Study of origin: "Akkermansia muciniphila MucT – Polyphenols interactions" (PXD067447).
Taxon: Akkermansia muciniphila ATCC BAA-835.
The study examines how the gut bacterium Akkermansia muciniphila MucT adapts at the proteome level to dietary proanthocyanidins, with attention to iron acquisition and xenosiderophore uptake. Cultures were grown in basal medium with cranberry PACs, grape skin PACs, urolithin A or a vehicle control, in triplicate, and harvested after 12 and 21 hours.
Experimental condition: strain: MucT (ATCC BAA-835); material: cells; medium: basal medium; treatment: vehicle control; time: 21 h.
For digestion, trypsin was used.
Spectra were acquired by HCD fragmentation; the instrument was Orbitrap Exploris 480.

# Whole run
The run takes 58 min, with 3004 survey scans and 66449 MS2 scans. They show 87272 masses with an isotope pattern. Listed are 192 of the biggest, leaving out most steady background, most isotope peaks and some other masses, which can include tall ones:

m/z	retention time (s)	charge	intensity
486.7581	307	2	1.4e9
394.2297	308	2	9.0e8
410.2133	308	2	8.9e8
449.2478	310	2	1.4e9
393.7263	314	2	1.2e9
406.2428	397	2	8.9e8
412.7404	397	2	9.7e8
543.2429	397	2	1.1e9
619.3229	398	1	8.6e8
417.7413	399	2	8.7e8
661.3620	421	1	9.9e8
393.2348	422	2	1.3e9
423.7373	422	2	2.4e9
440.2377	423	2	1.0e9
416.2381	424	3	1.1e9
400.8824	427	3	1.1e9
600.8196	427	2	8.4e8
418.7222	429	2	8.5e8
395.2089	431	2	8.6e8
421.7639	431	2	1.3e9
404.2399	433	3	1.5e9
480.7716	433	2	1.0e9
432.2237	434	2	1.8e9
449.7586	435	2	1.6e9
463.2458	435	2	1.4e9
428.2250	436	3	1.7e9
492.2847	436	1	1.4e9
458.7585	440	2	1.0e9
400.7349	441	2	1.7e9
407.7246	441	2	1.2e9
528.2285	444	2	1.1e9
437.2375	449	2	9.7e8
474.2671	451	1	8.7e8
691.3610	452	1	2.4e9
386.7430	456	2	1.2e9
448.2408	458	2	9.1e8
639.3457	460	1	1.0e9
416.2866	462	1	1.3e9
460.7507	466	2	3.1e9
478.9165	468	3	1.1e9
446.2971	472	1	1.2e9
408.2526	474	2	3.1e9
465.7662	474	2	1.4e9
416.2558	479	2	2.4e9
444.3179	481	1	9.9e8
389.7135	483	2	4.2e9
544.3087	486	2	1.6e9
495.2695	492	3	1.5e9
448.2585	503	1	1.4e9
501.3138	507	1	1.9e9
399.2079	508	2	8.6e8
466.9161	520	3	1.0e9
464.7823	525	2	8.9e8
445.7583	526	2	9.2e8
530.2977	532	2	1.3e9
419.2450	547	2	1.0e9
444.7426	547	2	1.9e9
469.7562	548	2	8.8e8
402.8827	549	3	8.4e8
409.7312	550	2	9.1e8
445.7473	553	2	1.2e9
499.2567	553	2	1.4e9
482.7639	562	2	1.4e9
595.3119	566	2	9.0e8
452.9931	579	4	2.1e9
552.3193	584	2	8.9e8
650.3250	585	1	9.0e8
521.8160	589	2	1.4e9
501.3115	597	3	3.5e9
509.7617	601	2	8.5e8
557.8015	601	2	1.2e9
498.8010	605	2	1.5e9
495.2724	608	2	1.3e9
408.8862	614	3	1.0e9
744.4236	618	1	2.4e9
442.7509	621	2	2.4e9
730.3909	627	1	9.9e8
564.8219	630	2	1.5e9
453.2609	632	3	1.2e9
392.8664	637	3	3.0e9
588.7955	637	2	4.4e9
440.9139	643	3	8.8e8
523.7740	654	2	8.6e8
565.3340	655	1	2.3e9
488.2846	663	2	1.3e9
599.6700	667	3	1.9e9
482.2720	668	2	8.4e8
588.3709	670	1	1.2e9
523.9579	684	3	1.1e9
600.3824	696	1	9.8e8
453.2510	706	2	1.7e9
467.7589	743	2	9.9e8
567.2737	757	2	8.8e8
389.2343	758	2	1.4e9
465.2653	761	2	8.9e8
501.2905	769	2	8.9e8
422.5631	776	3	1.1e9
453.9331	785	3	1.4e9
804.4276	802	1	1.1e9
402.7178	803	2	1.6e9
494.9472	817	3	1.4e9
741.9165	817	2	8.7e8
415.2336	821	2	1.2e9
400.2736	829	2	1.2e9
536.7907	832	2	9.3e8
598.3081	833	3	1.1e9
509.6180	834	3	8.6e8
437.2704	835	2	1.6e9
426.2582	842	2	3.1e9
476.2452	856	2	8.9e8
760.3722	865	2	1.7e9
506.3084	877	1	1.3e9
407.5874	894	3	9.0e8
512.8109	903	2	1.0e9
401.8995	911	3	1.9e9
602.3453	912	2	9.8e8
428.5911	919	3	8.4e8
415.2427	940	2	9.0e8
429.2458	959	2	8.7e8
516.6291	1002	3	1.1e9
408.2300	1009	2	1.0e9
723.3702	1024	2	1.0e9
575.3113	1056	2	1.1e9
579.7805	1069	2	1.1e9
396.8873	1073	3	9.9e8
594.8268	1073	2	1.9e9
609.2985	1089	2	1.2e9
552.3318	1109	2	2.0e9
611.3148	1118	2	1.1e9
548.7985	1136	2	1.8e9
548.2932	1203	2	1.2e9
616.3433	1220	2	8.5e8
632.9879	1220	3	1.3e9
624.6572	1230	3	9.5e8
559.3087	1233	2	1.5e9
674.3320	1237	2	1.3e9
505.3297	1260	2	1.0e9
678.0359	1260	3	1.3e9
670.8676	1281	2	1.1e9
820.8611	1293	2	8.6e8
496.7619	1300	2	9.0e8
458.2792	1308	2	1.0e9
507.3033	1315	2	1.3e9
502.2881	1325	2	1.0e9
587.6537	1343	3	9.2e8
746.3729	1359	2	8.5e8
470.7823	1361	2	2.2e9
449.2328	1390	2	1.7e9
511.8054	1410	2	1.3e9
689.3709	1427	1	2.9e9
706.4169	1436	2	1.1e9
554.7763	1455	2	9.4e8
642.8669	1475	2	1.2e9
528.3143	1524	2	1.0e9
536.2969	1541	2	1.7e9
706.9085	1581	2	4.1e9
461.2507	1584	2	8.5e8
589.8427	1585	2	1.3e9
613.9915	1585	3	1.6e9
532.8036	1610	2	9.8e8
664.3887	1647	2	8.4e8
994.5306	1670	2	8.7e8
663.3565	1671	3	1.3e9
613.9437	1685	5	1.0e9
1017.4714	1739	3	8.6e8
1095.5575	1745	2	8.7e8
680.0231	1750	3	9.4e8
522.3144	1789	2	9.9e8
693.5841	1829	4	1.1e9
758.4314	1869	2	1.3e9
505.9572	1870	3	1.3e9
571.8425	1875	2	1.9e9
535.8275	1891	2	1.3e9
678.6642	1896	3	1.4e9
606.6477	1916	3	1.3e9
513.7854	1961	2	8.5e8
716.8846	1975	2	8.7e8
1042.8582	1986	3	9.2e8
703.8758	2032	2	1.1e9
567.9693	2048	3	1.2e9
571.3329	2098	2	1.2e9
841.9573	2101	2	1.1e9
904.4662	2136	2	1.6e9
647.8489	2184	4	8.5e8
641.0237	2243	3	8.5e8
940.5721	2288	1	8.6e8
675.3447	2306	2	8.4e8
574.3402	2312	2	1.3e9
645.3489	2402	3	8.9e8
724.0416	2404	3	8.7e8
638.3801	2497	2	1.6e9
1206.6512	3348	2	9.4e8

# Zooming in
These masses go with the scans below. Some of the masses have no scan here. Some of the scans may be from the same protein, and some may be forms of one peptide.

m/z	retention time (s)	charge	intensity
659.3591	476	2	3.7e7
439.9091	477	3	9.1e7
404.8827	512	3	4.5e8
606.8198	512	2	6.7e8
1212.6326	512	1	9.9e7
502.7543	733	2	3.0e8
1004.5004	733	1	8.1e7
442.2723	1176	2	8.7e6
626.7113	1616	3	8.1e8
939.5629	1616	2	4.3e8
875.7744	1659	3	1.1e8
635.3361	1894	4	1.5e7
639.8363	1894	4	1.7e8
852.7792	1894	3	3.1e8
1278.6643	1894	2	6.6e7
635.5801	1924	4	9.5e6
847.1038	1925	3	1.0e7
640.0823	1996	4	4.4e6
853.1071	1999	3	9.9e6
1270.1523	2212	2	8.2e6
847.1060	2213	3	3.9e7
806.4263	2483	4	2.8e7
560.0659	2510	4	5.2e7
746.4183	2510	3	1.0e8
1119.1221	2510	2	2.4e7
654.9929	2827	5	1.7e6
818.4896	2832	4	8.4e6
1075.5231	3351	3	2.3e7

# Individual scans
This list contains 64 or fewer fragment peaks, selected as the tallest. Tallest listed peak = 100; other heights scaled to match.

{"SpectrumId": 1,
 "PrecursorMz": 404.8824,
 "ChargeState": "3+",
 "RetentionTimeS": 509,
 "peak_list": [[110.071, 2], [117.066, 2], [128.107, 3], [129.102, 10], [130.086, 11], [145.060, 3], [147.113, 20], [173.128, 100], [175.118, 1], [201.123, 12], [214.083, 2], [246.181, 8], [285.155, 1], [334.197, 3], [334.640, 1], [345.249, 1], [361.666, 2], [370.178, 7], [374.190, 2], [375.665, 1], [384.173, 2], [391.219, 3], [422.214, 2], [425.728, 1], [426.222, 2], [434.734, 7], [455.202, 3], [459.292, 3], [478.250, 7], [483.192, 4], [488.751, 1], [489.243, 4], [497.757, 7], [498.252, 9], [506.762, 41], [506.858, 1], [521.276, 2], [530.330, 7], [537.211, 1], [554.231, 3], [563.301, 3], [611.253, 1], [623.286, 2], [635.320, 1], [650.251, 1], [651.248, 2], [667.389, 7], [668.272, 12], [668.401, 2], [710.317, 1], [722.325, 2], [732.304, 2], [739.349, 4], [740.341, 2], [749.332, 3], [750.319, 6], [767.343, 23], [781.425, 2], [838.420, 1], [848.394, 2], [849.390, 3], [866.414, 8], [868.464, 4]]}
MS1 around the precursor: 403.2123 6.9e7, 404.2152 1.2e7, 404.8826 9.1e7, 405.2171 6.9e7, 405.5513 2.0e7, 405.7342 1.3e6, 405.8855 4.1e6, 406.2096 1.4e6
Proposed sequence: SLGSSNHANVVK
How sure: very strong, 99%
Labelled peaks:
147.113  y_1
246.181  y_2
345.249  y_3
173.128  y_3²⁺
459.292  y_4
530.330  y_5
667.389  y_6
334.197  y_6²⁺
781.425  y_7
391.219  y_7²⁺
868.464  y_8
434.734  y_8²⁺
478.250  y_9²⁺
506.762  y_10²⁺
563.301  y_11²⁺
201.123  b_2
129.102  y_1-H2O
130.086  y_1-NH3
425.728  y_8-H2O²⁺
426.222  y_8-NH3²⁺
497.757  y_10-H2O²⁺
498.252  y_10-NH3²⁺
117.066  int. GS-CO
145.060  int. GS
285.155  int. ANV
422.214  int. HANV
110.071  H immonium

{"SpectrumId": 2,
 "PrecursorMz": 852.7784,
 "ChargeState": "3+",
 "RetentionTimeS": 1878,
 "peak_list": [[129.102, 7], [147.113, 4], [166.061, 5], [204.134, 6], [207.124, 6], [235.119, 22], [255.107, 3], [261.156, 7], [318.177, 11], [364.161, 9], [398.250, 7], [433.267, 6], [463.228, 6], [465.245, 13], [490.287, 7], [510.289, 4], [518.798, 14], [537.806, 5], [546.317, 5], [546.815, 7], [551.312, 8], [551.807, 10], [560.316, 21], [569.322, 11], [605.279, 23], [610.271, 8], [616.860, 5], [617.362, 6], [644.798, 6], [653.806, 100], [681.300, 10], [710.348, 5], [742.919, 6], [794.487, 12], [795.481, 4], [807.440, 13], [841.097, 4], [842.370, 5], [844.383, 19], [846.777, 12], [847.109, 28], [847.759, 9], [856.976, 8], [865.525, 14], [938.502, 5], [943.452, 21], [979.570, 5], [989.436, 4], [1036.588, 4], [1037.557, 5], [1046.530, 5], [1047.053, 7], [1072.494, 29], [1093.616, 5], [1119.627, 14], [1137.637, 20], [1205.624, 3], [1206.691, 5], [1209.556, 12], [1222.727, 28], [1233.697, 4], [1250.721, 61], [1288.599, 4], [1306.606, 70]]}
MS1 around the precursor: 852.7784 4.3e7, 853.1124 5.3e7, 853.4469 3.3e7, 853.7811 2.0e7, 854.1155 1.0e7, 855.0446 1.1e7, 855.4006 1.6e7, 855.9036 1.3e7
Proposed sequence: QLRPVSIANGTIPHEVYSEFGGGK
How sure: very strong, 98%
Labelled peaks:
147.113  y_1
204.134  y_2
261.156  y_3
318.177  y_4
465.245  y_5
844.383  y_8
943.452  y_9
1072.494  y_10
1209.556  y_11
605.279  y_11²⁺
1306.606  y_12
653.806  y_12²⁺
710.348  y_13²⁺
398.250  b_3
794.487  b_7
865.525  b_8
433.267  b_8²⁺
979.570  b_9
490.287  b_9²⁺
1036.588  b_10
518.798  b_10²⁺
1137.637  b_11
569.322  b_11²⁺
1250.721  b_12
742.919  b_14²⁺
807.440  b_15²⁺
856.976  b_16²⁺
938.502  b_17²⁺
129.102  y_1-H2O
463.228  y_9-H2O²⁺
1288.599  y_12-H2O
644.798  y_12-H2O²⁺
510.289  b_10-NH3²⁺
1119.627  b_11-H2O
560.316  b_11-H2O²⁺
1233.697  b_12-NH3
616.860  b_12-H2O²⁺
1222.727  a_12
846.777  parent-H2O³⁺
847.109  parent-NH3³⁺
207.124  int. PH-CO
235.119  int. PH
364.161  int. PHE
617.362  b_12-H2O²⁺+i

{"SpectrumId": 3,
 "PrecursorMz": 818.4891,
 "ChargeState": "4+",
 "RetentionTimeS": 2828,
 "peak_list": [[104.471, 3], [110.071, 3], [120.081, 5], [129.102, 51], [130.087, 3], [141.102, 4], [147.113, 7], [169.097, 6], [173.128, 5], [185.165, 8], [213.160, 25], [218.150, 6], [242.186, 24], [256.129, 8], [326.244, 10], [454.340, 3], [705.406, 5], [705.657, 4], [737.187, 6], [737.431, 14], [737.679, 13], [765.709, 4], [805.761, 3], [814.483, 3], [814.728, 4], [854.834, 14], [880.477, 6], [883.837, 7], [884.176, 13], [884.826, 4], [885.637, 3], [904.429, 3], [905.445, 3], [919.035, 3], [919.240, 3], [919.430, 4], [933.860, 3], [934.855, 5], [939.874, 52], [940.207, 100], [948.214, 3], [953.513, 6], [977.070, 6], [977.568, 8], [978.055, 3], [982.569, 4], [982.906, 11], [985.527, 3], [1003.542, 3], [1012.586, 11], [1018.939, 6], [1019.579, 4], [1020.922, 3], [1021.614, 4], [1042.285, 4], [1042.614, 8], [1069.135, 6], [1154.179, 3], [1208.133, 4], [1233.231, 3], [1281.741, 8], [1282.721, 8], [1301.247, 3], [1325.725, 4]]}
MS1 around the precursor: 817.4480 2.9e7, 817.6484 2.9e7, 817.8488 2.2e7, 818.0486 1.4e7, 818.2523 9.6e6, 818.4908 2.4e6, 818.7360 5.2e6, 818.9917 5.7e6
Proposed sequence: VLLKPASPGTGLIAGNTIRAVLEAAGVRDIVAK
How sure: strong, 90%
Labelled peaks:
147.113  y_1
218.150  y_2
977.070  y_19²⁺
1012.586  y_20²⁺
1069.135  y_21²⁺
1154.179  y_23²⁺
1233.231  y_25²⁺
1281.741  y_26²⁺
854.834  y_26³⁺
883.837  y_27³⁺
939.874  y_29³⁺
982.569  y_30³⁺
213.160  b_2
326.244  b_3
454.340  b_4
1021.614  b_11
1042.285  b_32³⁺
129.102  y_1-H2O
130.087  y_1-NH3
185.165  a_2
256.129  int. PAS
884.176  y_27³⁺+i
940.207  y_29³⁺+i
977.568  y_19²⁺+i
982.906  y_30³⁺+i
1042.614  b_32³⁺+i

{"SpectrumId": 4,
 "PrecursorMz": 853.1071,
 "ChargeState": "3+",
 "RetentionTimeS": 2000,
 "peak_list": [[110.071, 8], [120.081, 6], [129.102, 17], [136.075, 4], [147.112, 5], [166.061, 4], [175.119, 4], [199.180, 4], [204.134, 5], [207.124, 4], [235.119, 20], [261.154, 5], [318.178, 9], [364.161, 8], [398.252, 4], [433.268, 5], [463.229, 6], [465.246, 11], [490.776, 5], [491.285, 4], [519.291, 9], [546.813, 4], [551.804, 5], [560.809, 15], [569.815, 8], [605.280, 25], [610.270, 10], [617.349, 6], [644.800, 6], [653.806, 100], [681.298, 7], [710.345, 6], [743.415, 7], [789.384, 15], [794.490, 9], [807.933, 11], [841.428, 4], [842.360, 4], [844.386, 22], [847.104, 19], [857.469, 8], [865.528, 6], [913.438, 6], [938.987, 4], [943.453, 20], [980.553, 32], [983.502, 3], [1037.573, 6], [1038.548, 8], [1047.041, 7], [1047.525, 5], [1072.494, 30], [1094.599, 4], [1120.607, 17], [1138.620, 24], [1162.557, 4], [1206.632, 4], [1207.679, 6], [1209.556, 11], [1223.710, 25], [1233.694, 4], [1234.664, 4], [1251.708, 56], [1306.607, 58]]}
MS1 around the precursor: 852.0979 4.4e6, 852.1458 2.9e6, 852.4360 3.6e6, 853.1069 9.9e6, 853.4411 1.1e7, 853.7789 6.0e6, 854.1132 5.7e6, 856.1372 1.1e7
Relative to scan 2, this peptide measures about 0.99 Da heavier. The peaks in common include that scan's y_8, y_9, y_10, y_11, y_11²⁺, y_12, y_12²⁺ and y_13²⁺. Moved by the same mass, divided by the ion's charge: scan 2's b_9 to 980.553, b_9²⁺ to 490.776, b_10 to 1037.573, b_10²⁺ to 519.291, b_11 to 1138.620.
Proposed sequence: QLRPVSIAN[Deamidated]GTIPHEVYSEFGGGK
How sure: very strong, 98%
Labelled peaks:
147.112  y_1
204.134  y_2
261.154  y_3
318.178  y_4
465.246  y_5
844.386  y_8
943.453  y_9
1072.494  y_10
1209.556  y_11
605.280  y_11²⁺
1306.607  y_12
653.806  y_12²⁺
710.345  y_13²⁺
789.384  y_15²⁺
398.252  b_3
794.490  b_7
865.528  b_8
433.268  b_8²⁺
980.553  b_9
490.776  b_9²⁺
1037.573  b_10
519.291  b_10²⁺
1138.620  b_11
569.815  b_11²⁺
1251.708  b_12
743.415  b_14²⁺
807.933  b_15²⁺
857.469  b_16²⁺
1047.041  b_19²⁺
129.102  y_1-H2O
463.229  y_9-H2O²⁺
644.800  y_12-H2O²⁺
1120.607  b_11-H2O
560.809  b_11-H2O²⁺
1233.694  b_12-H2O
617.349  b_12-H2O²⁺
1223.710  a_12
847.104  parent-H2O³⁺
207.124  int. PH-CO
235.119  int. PH
364.161  int. PHE
110.071  H immonium
120.081  F immonium
136.075  Y immonium

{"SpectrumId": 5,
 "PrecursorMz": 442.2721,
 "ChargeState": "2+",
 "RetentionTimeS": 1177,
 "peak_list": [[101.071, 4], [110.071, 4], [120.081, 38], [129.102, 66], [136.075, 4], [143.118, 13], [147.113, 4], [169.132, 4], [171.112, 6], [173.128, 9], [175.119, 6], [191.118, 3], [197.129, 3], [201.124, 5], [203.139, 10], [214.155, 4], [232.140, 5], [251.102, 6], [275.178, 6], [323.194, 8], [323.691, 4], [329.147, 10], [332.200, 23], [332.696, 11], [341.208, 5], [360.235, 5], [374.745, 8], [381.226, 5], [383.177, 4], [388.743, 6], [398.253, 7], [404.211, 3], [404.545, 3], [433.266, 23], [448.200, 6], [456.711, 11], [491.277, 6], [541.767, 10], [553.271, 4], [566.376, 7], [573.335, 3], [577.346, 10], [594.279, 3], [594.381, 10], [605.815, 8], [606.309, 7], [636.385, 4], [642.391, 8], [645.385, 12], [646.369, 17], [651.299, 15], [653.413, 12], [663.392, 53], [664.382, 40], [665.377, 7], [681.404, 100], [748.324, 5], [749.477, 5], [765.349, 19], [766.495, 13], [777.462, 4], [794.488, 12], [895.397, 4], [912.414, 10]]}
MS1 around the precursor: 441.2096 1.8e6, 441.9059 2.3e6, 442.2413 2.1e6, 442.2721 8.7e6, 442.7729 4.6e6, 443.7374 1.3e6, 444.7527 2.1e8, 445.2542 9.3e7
Proposed sequence: QLRPVSIA
How sure: strong, 95%
Labelled peaks:
203.139  y_2
642.391  y_6
398.253  b_3
594.381  b_5
681.404  b_6
341.208  b_6²⁺
794.488  b_7
381.226  b_3-NH3
577.346  b_5-NH3
663.392  b_6-H2O
664.382  b_6-NH3
332.200  b_6-H2O²⁺
332.696  b_6-NH3²⁺
777.462  b_7-NH3
388.743  b_7-H2O²⁺
101.071  a_1
214.155  a_2
566.376  a_5
653.413  a_6
766.495  a_7
433.266  parent-H2O²⁺
169.132  int. PV-CO
173.128  int. SI-CO
197.129  int. PV
201.124  int. SI

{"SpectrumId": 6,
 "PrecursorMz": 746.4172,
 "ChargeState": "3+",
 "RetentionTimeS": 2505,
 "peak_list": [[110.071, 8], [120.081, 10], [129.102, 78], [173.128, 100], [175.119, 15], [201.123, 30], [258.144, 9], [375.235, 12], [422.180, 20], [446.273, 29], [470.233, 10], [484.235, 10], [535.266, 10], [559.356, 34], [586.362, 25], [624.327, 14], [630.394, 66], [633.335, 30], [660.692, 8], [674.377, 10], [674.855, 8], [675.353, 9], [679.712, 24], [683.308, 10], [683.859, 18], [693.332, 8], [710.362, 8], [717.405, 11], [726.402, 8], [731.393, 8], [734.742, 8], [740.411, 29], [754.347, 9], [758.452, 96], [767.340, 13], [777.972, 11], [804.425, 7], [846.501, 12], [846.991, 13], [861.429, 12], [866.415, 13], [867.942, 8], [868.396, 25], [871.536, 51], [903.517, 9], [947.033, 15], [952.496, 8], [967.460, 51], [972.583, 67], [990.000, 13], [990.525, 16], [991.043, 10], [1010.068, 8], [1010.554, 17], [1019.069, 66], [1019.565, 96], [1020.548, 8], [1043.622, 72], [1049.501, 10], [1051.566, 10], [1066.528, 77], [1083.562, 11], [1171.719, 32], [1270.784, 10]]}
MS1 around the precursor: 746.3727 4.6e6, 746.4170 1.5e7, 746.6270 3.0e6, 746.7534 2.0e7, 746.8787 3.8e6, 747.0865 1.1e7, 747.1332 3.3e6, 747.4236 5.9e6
Against scan 1, this peptide measures about 1024.60 Da heavier. The peaks in common include that scan's b_2. Moved by the same mass, divided by the ion's charge: scan 1's y_1 to 1171.719 (y_11 here), y_2 to 1270.784 (y_12 here), y_6²⁺ to 846.501 (y_16²⁺ here), y_7²⁺ to 903.517 (y_17²⁺ here), y_8²⁺ to 947.033 (y_18²⁺ here).
Proposed sequence: SLGSSNHANVVKATLQALASLR
How sure: very strong, 99%
Labelled peaks:
175.119  y_1
375.235  y_3
446.273  y_4
559.356  y_5
630.394  y_6
758.452  y_7
871.536  y_8
972.583  y_9
1043.622  y_10
1171.719  y_11
586.362  y_11²⁺
1270.784  y_12
777.972  y_15²⁺
846.501  y_16²⁺
903.517  y_17²⁺
947.033  y_18²⁺
1019.069  y_20²⁺
679.712  y_20³⁺
717.405  y_21³⁺
201.123  b_2
258.144  b_3
683.308  b_7
754.347  b_8
868.396  b_9
967.460  b_10
484.235  b_10²⁺
1066.528  b_11
633.335  b_13²⁺
683.859  b_14²⁺
804.425  b_16²⁺
1010.068  y_20-H2O²⁺
1010.554  y_20-NH3²⁺
1049.501  b_11-NH3
624.327  b_13-H2O²⁺
674.855  b_14-H2O²⁺
731.393  b_15-H2O²⁺
173.128  a_2
110.071  H immonium
675.353  b_14-H2O²⁺+i
1019.565  y_20²⁺+i
Probably mixed in: LFDMAREDPGELELLKYTPASALGSCR (4+), giving y_4 422.180, y_5 535.266, y_7 693.332, y_9 861.429

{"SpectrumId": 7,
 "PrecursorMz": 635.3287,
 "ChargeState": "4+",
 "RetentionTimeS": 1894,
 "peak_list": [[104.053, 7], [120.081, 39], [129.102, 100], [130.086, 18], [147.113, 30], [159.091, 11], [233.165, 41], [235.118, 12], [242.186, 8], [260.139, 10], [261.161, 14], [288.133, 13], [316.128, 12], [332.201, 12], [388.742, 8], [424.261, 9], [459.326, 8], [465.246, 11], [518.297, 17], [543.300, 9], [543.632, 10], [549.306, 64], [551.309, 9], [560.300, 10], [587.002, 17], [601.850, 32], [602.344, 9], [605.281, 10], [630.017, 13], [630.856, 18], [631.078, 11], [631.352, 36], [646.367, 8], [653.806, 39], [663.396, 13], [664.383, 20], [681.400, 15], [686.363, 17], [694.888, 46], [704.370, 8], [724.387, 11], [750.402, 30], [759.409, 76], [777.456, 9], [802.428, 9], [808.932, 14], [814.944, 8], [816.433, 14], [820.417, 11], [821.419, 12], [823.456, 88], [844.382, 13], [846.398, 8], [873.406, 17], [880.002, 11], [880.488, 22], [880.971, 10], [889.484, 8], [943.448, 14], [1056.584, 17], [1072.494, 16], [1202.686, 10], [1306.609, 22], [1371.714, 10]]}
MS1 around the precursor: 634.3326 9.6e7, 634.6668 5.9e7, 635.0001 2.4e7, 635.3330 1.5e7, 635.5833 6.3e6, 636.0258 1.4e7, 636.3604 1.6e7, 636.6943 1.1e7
Proposed sequence: QLRPVS[Dehydrated]IANGTIPHEVYSEFGGGK
How sure: very weak, 30%
Labelled peaks:
147.113  y_1
465.246  y_5
844.382  y_8
943.448  y_9
1072.494  y_10
605.281  y_11²⁺
1306.609  y_12
653.806  y_12²⁺
846.398  y_16²⁺
663.396  b_6
332.201  b_6²⁺
388.742  b_7²⁺
424.261  b_8²⁺
129.102  y_1-H2O
130.086  y_1-NH3
873.406  y_17-NH3²⁺
646.367  b_6-NH3
551.309  b_11-H2O²⁺
631.078  parent-NH3⁴⁺
120.081  F immonium

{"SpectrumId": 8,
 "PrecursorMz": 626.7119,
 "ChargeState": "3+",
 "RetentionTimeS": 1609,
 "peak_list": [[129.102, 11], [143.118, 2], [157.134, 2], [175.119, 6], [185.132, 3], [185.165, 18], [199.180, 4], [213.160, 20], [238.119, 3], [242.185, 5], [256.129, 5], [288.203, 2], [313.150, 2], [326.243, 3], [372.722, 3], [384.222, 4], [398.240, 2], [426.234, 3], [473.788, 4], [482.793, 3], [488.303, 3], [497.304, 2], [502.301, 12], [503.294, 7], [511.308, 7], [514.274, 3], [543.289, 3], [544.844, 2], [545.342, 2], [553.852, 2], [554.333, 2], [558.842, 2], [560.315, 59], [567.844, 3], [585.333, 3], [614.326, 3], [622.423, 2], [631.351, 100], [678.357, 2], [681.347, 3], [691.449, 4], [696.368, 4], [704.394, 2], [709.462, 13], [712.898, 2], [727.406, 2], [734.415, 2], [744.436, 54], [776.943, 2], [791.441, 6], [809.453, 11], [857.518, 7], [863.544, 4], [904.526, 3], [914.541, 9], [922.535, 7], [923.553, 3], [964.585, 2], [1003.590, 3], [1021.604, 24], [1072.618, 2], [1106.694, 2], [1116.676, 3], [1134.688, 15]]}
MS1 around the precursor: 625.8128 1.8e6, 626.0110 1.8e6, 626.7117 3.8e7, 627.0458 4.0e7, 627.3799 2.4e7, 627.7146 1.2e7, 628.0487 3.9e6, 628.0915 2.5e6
Relative to scan 3, this peptide measures about 1392.81 Da lighter. Shared peaks include that scan's b_2, b_3 and b_11. Shifted by that mass, divided by the ion's charge: scan 3's y_21²⁺ to 372.722 (y_7²⁺ here), y_26²⁺ to 585.333 (y_12²⁺ here).
Proposed sequence: VLLKPASPGTGLIAGNTIR
How sure: very strong, 99%
Labelled peaks:
175.119  y_1
288.203  y_2
503.294  y_4
560.315  y_5
631.351  y_6
744.436  y_7
372.722  y_7²⁺
857.518  y_8
914.541  y_9
1072.618  y_11
585.333  y_12²⁺
712.898  y_15²⁺
776.943  y_16²⁺
213.160  b_2
326.243  b_3
622.423  b_6
709.462  b_7
863.544  b_9
964.585  b_10
482.793  b_10²⁺
1021.604  b_11
511.308  b_11²⁺
1134.688  b_12
567.844  b_12²⁺
543.289  y_5-NH3
614.326  y_6-NH3
727.406  y_7-NH3
691.449  b_7-H2O
473.788  b_10-H2O²⁺
1003.590  b_11-H2O
502.301  b_11-H2O²⁺
1116.676  b_12-H2O
558.842  b_12-H2O²⁺
185.165  a_2
1106.694  a_12
238.119  int. PAS-H2O
242.185  int. LK
256.129  int. PAS
313.150  int. ASPG
384.222  int. KPAS
426.234  int. PGTGL

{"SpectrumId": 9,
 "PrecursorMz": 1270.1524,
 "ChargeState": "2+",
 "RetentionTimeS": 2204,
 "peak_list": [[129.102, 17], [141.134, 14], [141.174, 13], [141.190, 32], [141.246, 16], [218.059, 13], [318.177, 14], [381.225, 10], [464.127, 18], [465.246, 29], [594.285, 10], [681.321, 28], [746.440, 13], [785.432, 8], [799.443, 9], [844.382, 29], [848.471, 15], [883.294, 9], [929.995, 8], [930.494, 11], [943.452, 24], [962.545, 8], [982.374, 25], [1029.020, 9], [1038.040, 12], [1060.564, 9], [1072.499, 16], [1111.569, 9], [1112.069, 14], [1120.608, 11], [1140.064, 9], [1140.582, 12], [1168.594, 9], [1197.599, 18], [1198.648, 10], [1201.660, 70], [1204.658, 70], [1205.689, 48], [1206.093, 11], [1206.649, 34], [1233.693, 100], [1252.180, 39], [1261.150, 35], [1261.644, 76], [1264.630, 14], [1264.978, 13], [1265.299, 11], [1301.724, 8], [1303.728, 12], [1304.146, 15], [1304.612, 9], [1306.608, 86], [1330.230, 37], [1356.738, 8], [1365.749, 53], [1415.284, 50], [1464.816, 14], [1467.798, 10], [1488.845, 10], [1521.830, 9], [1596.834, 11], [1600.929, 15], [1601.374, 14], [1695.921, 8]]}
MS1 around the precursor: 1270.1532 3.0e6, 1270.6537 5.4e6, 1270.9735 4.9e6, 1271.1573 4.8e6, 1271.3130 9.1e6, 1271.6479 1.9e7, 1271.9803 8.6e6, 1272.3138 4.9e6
Relative to scan 2, the neutral mass is about 17.02 Da lighter. Recurring here: that scan's y_4, y_5, y_8, y_9, y_10 and y_12. Moved by the same mass, divided by the ion's charge: scan 2's b_3 to 381.225, b_9 to 962.545, b_11 to 1120.608, b_12 to 1233.693, b_16²⁺ to 848.471.
Proposed sequence: [Gln->pyro-Glu]-QLRPVSIANGTIPHEVYSEFGGGK
How sure: very strong, 99%
Labelled peaks:
318.177  y_4
465.246  y_5
594.285  y_6
681.321  y_7
844.382  y_8
943.452  y_9
1072.499  y_10
1306.608  y_12
381.225  b_3
962.545  b_9
1120.608  b_11
1233.693  b_12
1467.798  b_14
1596.834  b_15
1695.921  b_16
848.471  b_16²⁺
929.995  b_17²⁺
1038.040  b_19²⁺
1111.569  b_20²⁺
1140.064  b_21²⁺
1168.594  b_22²⁺
129.102  y_1-H2O
1029.020  b_19-H2O²⁺
1261.150  parent-H2O²⁺
1261.644  parent-NH3²⁺
930.494  b_17²⁺+i
1112.069  b_20²⁺+i
Probably mixed in: NCMDFGTNVVAGVTPGKGGQLFEGKVPVFDTVAEAKK (3+), giving b_2 218.059, b_4 464.127, y_7 746.440, b_9 982.374, y_11 1204.658, y_12 1303.728, y_14 1488.845

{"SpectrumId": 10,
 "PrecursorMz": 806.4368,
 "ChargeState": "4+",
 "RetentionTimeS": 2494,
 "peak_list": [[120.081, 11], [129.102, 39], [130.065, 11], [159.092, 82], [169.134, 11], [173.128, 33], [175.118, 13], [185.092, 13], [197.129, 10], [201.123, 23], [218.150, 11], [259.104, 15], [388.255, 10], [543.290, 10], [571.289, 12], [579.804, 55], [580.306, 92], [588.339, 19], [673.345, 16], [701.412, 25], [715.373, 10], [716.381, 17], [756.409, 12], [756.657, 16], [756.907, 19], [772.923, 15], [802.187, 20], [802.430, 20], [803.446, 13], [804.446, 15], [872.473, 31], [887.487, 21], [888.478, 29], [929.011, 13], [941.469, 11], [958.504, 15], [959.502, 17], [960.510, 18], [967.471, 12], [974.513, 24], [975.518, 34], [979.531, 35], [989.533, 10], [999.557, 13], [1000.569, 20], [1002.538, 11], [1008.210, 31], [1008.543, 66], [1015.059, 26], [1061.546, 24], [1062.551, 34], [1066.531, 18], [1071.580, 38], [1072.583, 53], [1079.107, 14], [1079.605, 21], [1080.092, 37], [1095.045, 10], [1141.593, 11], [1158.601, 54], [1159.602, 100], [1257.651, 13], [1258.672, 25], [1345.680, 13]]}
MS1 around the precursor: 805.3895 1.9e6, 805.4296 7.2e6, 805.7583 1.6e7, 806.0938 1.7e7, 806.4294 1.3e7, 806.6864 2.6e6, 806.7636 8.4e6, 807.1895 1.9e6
Compared with scan 6, the neutral mass is about 985.49 Da heavier. Recurring here: scan 6's b_2, b_10, b_11 and y_1. Moved by the same mass, divided by the ion's charge: scan 6's y_11²⁺ to 1079.107 (y_20²⁺ here), y_20³⁺ to 1008.210 (y_29³⁺ here).
Proposed sequence: SLGSSNHANVVKATLQALASLRTSDQVLADR
How sure: strong, 90%
Labelled peaks:
175.118  y_1
716.381  y_13²⁺
772.923  y_14²⁺
872.473  y_16²⁺
929.011  y_17²⁺
979.531  y_18²⁺
1015.059  y_19²⁺
1079.107  y_20²⁺
1008.210  y_29³⁺
756.409  y_29⁴⁺
201.123  b_2
967.471  b_10
1066.531  b_11
975.518  b_20²⁺
887.487  b_18-H2O²⁺
173.128  a_2
802.187  parent-NH3⁴⁺
756.657  y_29⁴⁺+i
756.907  y_29⁴⁺+2i
1008.543  y_29³⁺+i
1079.605  y_20²⁺+i
Probably mixed in: SGNPVFLKDIWPSSGEIAEAVAK (3+), giving y_2 218.150, b_3 259.104, y_4 388.255, y_6 588.339, b_7 715.373, b_9 958.504, y_10 974.513, y_11 1061.546, b_10 1071.580, y_12 1158.601

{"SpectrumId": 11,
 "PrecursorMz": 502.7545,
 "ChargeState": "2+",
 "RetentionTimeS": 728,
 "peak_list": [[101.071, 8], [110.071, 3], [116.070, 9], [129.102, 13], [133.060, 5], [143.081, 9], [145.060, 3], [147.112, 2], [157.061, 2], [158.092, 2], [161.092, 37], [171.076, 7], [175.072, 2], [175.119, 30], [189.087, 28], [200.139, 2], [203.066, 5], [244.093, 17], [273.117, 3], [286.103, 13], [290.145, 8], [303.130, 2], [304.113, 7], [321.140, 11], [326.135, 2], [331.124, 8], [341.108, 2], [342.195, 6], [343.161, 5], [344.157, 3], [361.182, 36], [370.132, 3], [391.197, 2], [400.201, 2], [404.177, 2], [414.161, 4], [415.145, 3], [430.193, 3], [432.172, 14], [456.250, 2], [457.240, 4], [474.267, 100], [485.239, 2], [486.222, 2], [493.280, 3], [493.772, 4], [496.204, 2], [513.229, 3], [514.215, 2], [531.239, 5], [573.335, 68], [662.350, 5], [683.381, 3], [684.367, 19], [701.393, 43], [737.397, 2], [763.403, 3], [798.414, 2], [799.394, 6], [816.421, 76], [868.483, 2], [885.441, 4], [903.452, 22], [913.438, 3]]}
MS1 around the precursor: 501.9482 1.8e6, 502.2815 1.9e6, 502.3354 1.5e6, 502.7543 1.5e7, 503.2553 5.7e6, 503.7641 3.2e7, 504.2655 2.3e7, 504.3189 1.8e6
Proposed sequence: TSDQVLADR
How sure: very strong, 99%
Labelled peaks:
175.119  y_1
290.145  y_2
361.182  y_3
474.267  y_4
573.335  y_5
701.393  y_6
816.421  y_7
903.452  y_8
189.087  b_2
304.113  b_3
432.172  b_4
531.239  b_5
158.092  y_1-NH3
273.117  y_2-NH3
344.157  y_3-NH3
457.240  y_4-NH3
683.381  y_6-H2O
684.367  y_6-NH3
342.195  y_6-H2O²⁺
798.414  y_7-H2O
799.394  y_7-NH3
400.201  y_7-NH3²⁺
885.441  y_8-H2O
171.076  b_2-H2O
286.103  b_3-H2O
414.161  b_4-H2O
415.145  b_4-NH3
513.229  b_5-H2O
514.215  b_5-NH3
161.092  a_2
404.177  a_4
175.072  int. SD-CO
203.066  int. SD
244.093  int. DQ
331.124  int. SDQ
343.161  int. DQV
430.193  int. SDQV
101.071  Q immonium

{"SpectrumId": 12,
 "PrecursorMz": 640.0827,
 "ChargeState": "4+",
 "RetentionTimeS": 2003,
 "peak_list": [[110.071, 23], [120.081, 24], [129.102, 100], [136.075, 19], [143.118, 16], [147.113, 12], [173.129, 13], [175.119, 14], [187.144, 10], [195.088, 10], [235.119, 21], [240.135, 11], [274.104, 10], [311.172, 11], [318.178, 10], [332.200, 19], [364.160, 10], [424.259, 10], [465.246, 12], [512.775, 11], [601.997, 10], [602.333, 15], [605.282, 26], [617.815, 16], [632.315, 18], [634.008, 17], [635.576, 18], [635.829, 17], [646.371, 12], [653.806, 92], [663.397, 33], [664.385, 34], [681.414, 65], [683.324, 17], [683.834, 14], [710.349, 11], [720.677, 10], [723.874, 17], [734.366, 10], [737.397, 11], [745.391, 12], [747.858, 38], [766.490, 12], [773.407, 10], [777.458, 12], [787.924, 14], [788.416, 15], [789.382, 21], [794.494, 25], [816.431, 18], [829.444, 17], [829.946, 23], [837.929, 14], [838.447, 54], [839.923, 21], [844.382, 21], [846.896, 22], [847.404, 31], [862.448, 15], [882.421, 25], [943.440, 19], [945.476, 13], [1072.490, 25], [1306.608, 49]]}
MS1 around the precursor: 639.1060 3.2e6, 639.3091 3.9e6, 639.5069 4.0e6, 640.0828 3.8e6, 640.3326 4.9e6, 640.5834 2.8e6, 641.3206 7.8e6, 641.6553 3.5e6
The same neutral mass as scan 4, at another charge and at about the same time. Shared peaks include that scan's y_8, y_9, y_10, y_11²⁺, y_12, y_12²⁺, y_13²⁺ and y_15²⁺.
Proposed sequence: QLRPVSIAN[Deamidated]GTIPHEVYSEFGGGK
How sure: very strong, 98%
Labelled peaks:
147.113  y_1
318.178  y_4
465.246  y_5
844.382  y_8
943.440  y_9
1072.490  y_10
605.282  y_11²⁺
1306.608  y_12
653.806  y_12²⁺
710.349  y_13²⁺
789.382  y_15²⁺
846.896  y_16²⁺
882.421  y_17²⁺
681.414  b_6
794.494  b_7
129.102  y_1-H2O
663.397  b_6-H2O
664.385  b_6-NH3
332.200  b_6-H2O²⁺
777.458  b_7-NH3
424.259  b_8-H2O²⁺
766.490  a_7
635.576  parent-H2O⁴⁺
635.829  parent-NH3⁴⁺
235.119  int. PH
274.104  int. N[Deamidated]GT
364.160  int. PHE
110.071  H immonium
120.081  F immonium
136.075  Y immonium
847.404  y_16²⁺+i

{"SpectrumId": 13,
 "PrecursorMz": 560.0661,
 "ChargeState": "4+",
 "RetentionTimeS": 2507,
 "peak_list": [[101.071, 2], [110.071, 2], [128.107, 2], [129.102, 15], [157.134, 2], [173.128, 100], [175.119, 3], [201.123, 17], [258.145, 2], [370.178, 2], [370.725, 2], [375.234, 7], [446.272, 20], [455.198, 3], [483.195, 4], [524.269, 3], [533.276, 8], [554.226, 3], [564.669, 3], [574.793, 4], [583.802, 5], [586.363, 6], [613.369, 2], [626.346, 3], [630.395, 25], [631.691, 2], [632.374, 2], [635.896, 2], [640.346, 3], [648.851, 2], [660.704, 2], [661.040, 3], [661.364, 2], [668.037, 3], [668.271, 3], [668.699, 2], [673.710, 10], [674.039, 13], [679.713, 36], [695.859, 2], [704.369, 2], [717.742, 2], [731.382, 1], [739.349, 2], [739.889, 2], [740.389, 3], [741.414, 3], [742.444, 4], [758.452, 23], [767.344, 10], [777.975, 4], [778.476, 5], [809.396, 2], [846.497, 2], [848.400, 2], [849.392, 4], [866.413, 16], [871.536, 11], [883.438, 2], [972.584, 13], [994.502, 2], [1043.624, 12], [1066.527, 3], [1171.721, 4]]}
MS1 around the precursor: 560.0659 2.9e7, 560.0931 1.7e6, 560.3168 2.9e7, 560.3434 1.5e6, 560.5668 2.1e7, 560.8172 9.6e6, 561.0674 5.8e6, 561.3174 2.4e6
The same neutral mass as scan 6, at another charge and at about the same time. Recurring here: that scan's y_8, y_9, y_10, y_11, y_11²⁺, y_15²⁺, y_16²⁺ and y_20³⁺.
Proposed sequence: SLGSSNHANVVKATLQALASLR
How sure: very strong, 99%
Labelled peaks:
175.119  y_1
375.234  y_3
446.272  y_4
630.395  y_6
758.452  y_7
871.536  y_8
972.584  y_9
1043.624  y_10
1171.721  y_11
586.363  y_11²⁺
635.896  y_12²⁺
742.444  y_14²⁺
777.975  y_15²⁺
846.497  y_16²⁺
564.669  y_16³⁺
631.691  y_18³⁺
660.704  y_19³⁺
679.713  y_20³⁺
201.123  b_2
258.145  b_3
1066.527  b_11
740.389  b_15²⁺
613.369  y_6-NH3
741.414  y_7-NH3
370.725  y_7-H2O²⁺
173.128  a_2
101.071  Q immonium
110.071  H immonium
661.040  y_19³⁺+i
778.476  y_15²⁺+i

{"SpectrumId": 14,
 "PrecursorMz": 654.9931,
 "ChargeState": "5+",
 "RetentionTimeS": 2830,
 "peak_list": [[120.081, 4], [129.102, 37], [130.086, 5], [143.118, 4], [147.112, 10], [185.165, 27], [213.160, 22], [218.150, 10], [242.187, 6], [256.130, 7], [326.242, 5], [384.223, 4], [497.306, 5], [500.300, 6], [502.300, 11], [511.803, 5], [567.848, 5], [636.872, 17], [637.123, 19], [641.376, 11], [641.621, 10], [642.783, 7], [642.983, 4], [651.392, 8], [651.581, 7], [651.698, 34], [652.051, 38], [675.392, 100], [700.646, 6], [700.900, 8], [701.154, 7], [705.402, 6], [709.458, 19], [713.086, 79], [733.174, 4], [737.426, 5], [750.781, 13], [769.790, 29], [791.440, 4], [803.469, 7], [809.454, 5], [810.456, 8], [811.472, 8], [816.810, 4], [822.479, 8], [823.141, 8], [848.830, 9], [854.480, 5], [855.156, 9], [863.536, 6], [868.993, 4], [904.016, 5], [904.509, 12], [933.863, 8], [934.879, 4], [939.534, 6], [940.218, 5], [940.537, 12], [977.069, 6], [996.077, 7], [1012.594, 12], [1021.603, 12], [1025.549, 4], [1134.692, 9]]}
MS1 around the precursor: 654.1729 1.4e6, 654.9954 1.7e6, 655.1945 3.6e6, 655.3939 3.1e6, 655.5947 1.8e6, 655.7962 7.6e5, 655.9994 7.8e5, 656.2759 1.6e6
The same neutral mass as scan 3, at another charge and at about the same time. The peaks in common include that scan's b_2, b_3, b_11, y_1, y_2, y_19²⁺ and y_20²⁺.
Proposed sequence: VLLKPASPGTGLIAGNTIRAVLEAAGVRDIVAK
How sure: strong, 90%
Labelled peaks:
147.112  y_1
218.150  y_2
500.300  y_10²⁺
977.069  y_19²⁺
1012.594  y_20²⁺
675.392  y_20³⁺
713.086  y_21³⁺
750.781  y_22³⁺
769.790  y_23³⁺
803.469  y_24³⁺
822.479  y_25³⁺
213.160  b_2
326.242  b_3
709.458  b_7
863.536  b_9
1021.603  b_11
1134.692  b_12
567.848  b_12²⁺
129.102  y_1-H2O
130.086  y_1-NH3
502.300  b_11-H2O²⁺
185.165  a_2
651.392  parent-H2O⁵⁺
651.581  parent-NH3⁵⁺
242.187  int. LK
256.130  int. PAS
384.223  int. KPAS

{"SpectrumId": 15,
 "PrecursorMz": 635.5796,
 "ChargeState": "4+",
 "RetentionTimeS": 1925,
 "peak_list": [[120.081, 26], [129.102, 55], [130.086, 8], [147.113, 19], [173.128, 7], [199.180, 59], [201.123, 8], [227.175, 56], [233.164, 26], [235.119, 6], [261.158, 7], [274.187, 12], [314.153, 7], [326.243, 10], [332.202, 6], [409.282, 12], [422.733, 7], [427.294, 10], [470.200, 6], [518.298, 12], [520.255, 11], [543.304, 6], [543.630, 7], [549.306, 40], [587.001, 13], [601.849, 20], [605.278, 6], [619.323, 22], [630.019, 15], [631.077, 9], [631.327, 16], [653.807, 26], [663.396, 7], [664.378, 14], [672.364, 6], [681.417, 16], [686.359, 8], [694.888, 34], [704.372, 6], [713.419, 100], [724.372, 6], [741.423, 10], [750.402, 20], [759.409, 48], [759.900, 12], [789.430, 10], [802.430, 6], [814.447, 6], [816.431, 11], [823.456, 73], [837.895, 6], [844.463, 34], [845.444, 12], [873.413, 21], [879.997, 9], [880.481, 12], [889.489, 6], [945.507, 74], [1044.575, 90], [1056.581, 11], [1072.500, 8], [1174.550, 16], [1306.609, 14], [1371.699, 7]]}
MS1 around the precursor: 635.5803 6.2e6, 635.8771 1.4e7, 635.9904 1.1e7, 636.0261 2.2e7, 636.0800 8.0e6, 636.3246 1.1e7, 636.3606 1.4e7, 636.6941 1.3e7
Compared with scan 2, the neutral mass is about 17.02 Da lighter. The peaks in common include that scan's y_1, y_3, y_10, y_11²⁺, y_12 and y_12²⁺.
Proposed sequence: [Gln->pyro-Glu]-QLRPVSIANGTIPHEVYSEFGGGK
How sure: strong, 90%
Labelled peaks:
147.113  y_1
261.158  y_3
1072.500  y_10
605.278  y_11²⁺
1306.609  y_12
653.807  y_12²⁺
664.378  b_6
129.102  y_1-H2O
130.086  y_1-NH3
837.895  y_16-NH3²⁺
873.413  y_17-NH3²⁺
945.507  b_9-NH3
631.077  parent-H2O⁴⁺
631.327  parent-NH3⁴⁺
120.081  F immonium
Probably mixed in: DTSLRVPSGCTGIVMDVR (3+), giving y_2 274.187, y_4 520.255, y_5 619.323, b_6 672.364, y_7 789.430, b_12 1174.550

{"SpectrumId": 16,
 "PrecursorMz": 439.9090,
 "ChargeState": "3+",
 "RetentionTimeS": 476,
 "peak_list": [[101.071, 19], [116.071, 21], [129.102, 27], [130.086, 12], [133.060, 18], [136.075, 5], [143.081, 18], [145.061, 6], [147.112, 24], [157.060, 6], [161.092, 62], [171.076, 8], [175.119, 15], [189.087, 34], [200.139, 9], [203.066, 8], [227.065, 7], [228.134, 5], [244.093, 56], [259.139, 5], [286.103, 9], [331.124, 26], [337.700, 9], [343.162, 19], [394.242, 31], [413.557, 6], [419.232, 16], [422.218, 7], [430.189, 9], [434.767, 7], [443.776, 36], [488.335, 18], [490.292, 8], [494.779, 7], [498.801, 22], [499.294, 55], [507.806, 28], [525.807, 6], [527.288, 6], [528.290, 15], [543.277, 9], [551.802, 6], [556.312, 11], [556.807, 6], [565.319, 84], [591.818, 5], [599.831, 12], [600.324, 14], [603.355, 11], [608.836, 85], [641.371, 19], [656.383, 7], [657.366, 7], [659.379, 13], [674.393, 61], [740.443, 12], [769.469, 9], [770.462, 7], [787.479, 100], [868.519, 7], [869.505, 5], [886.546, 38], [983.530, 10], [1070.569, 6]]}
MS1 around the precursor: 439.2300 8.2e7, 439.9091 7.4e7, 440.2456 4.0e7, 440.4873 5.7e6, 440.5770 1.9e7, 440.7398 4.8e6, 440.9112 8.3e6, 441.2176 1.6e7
Against scan 11, this peptide measures about 313.21 Da heavier. The peaks in common include scan 11's b_2. Moved by the same mass: scan 11's y_2 to 603.355 (y_5 here), y_3 to 674.393 (y_6 here), y_4 to 787.479 (y_7 here), y_5 to 886.546 (y_8 here).
Proposed sequence: TSDQVLADRGKK
How sure: very strong, 99%
Labelled peaks:
147.112  y_1
603.355  y_5
674.393  y_6
337.700  y_6²⁺
787.479  y_7
394.242  y_7²⁺
886.546  y_8
443.776  y_8²⁺
507.806  y_9²⁺
565.319  y_10²⁺
608.836  y_11²⁺
189.087  b_2
129.102  y_1-H2O
130.086  y_1-NH3
656.383  y_6-H2O
657.366  y_6-NH3
769.469  y_7-H2O
434.767  y_8-H2O²⁺
498.801  y_9-H2O²⁺
499.294  y_9-NH3²⁺
556.312  y_10-H2O²⁺
556.807  y_10-NH3²⁺
599.831  y_11-H2O²⁺
600.324  y_11-NH3²⁺
171.076  b_2-H2O
286.103  b_3-H2O
161.092  a_2
200.139  int. QV-CO
203.066  int. SD
228.134  int. QV
244.093  int. DQ
331.124  int. SDQ
343.162  int. DQV
430.189  int. SDQV
101.071  Q immonium

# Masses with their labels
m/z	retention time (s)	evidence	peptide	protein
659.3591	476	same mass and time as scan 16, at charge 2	TSDQVLADRGKK	rpsE
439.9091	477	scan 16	TSDQVLADRGKK	rpsE
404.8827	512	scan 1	SLGSSNHANVVK	rpsE
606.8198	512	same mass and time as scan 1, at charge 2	SLGSSNHANVVK	rpsE
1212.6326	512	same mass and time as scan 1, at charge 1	SLGSSNHANVVK	rpsE
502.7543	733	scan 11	TSDQVLADR	rpsE
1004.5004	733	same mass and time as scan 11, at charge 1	TSDQVLADR	rpsE
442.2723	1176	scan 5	QLRPVSIA	rpsE
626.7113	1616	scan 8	VLLKPASPGTGLIAGNTIR	rpsE
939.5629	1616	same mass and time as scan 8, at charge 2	VLLKPASPGTGLIAGNTIR	rpsE
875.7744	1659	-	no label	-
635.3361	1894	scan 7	QLRPVS[Dehydrated]IANGTIPHEVYSEFGGGK (only a guess)	rpsE, if the peptide is right
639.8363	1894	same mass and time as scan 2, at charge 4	QLRPVSIANGTIPHEVYSEFGGGK	rpsE
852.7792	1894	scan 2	QLRPVSIANGTIPHEVYSEFGGGK	rpsE
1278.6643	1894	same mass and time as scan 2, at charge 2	QLRPVSIANGTIPHEVYSEFGGGK	rpsE
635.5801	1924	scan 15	[Gln->pyro-Glu]-QLRPVSIANGTIPHEVYSEFGGGK	rpsE
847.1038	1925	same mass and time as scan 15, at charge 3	[Gln->pyro-Glu]-QLRPVSIANGTIPHEVYSEFGGGK	rpsE
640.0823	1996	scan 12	QLRPVSIAN[Deamidated]GTIPHEVYSEFGGGK	rpsE
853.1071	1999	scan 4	QLRPVSIAN[Deamidated]GTIPHEVYSEFGGGK	rpsE
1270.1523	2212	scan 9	[Gln->pyro-Glu]-QLRPVSIANGTIPHEVYSEFGGGK	rpsE
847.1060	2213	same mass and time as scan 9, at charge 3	[Gln->pyro-Glu]-QLRPVSIANGTIPHEVYSEFGGGK	rpsE
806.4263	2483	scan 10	SLGSSNHANVVKATLQALASLRTSDQVLADR	rpsE
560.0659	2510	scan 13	SLGSSNHANVVKATLQALASLR	rpsE
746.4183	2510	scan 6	SLGSSNHANVVKATLQALASLR	rpsE
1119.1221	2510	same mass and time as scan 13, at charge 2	SLGSSNHANVVKATLQALASLR	rpsE
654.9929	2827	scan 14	VLLKPASPGTGLIAGNTIRAVLEAAGVRDIVAK	rpsE
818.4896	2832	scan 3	VLLKPASPGTGLIAGNTIRAVLEAAGVRDIVAK	rpsE
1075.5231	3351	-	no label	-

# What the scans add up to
- Scans 1, 2, 3, 4, 5, 6, 8, 9, 10, 11, 12, 13, 14, 15 and 16: 9 peptides of Small ribosomal subunit protein uS5 (rpsE, A0A2N8I790). These scans cover residues 125-215 of its 220 residues. Scan 7 may belong here too.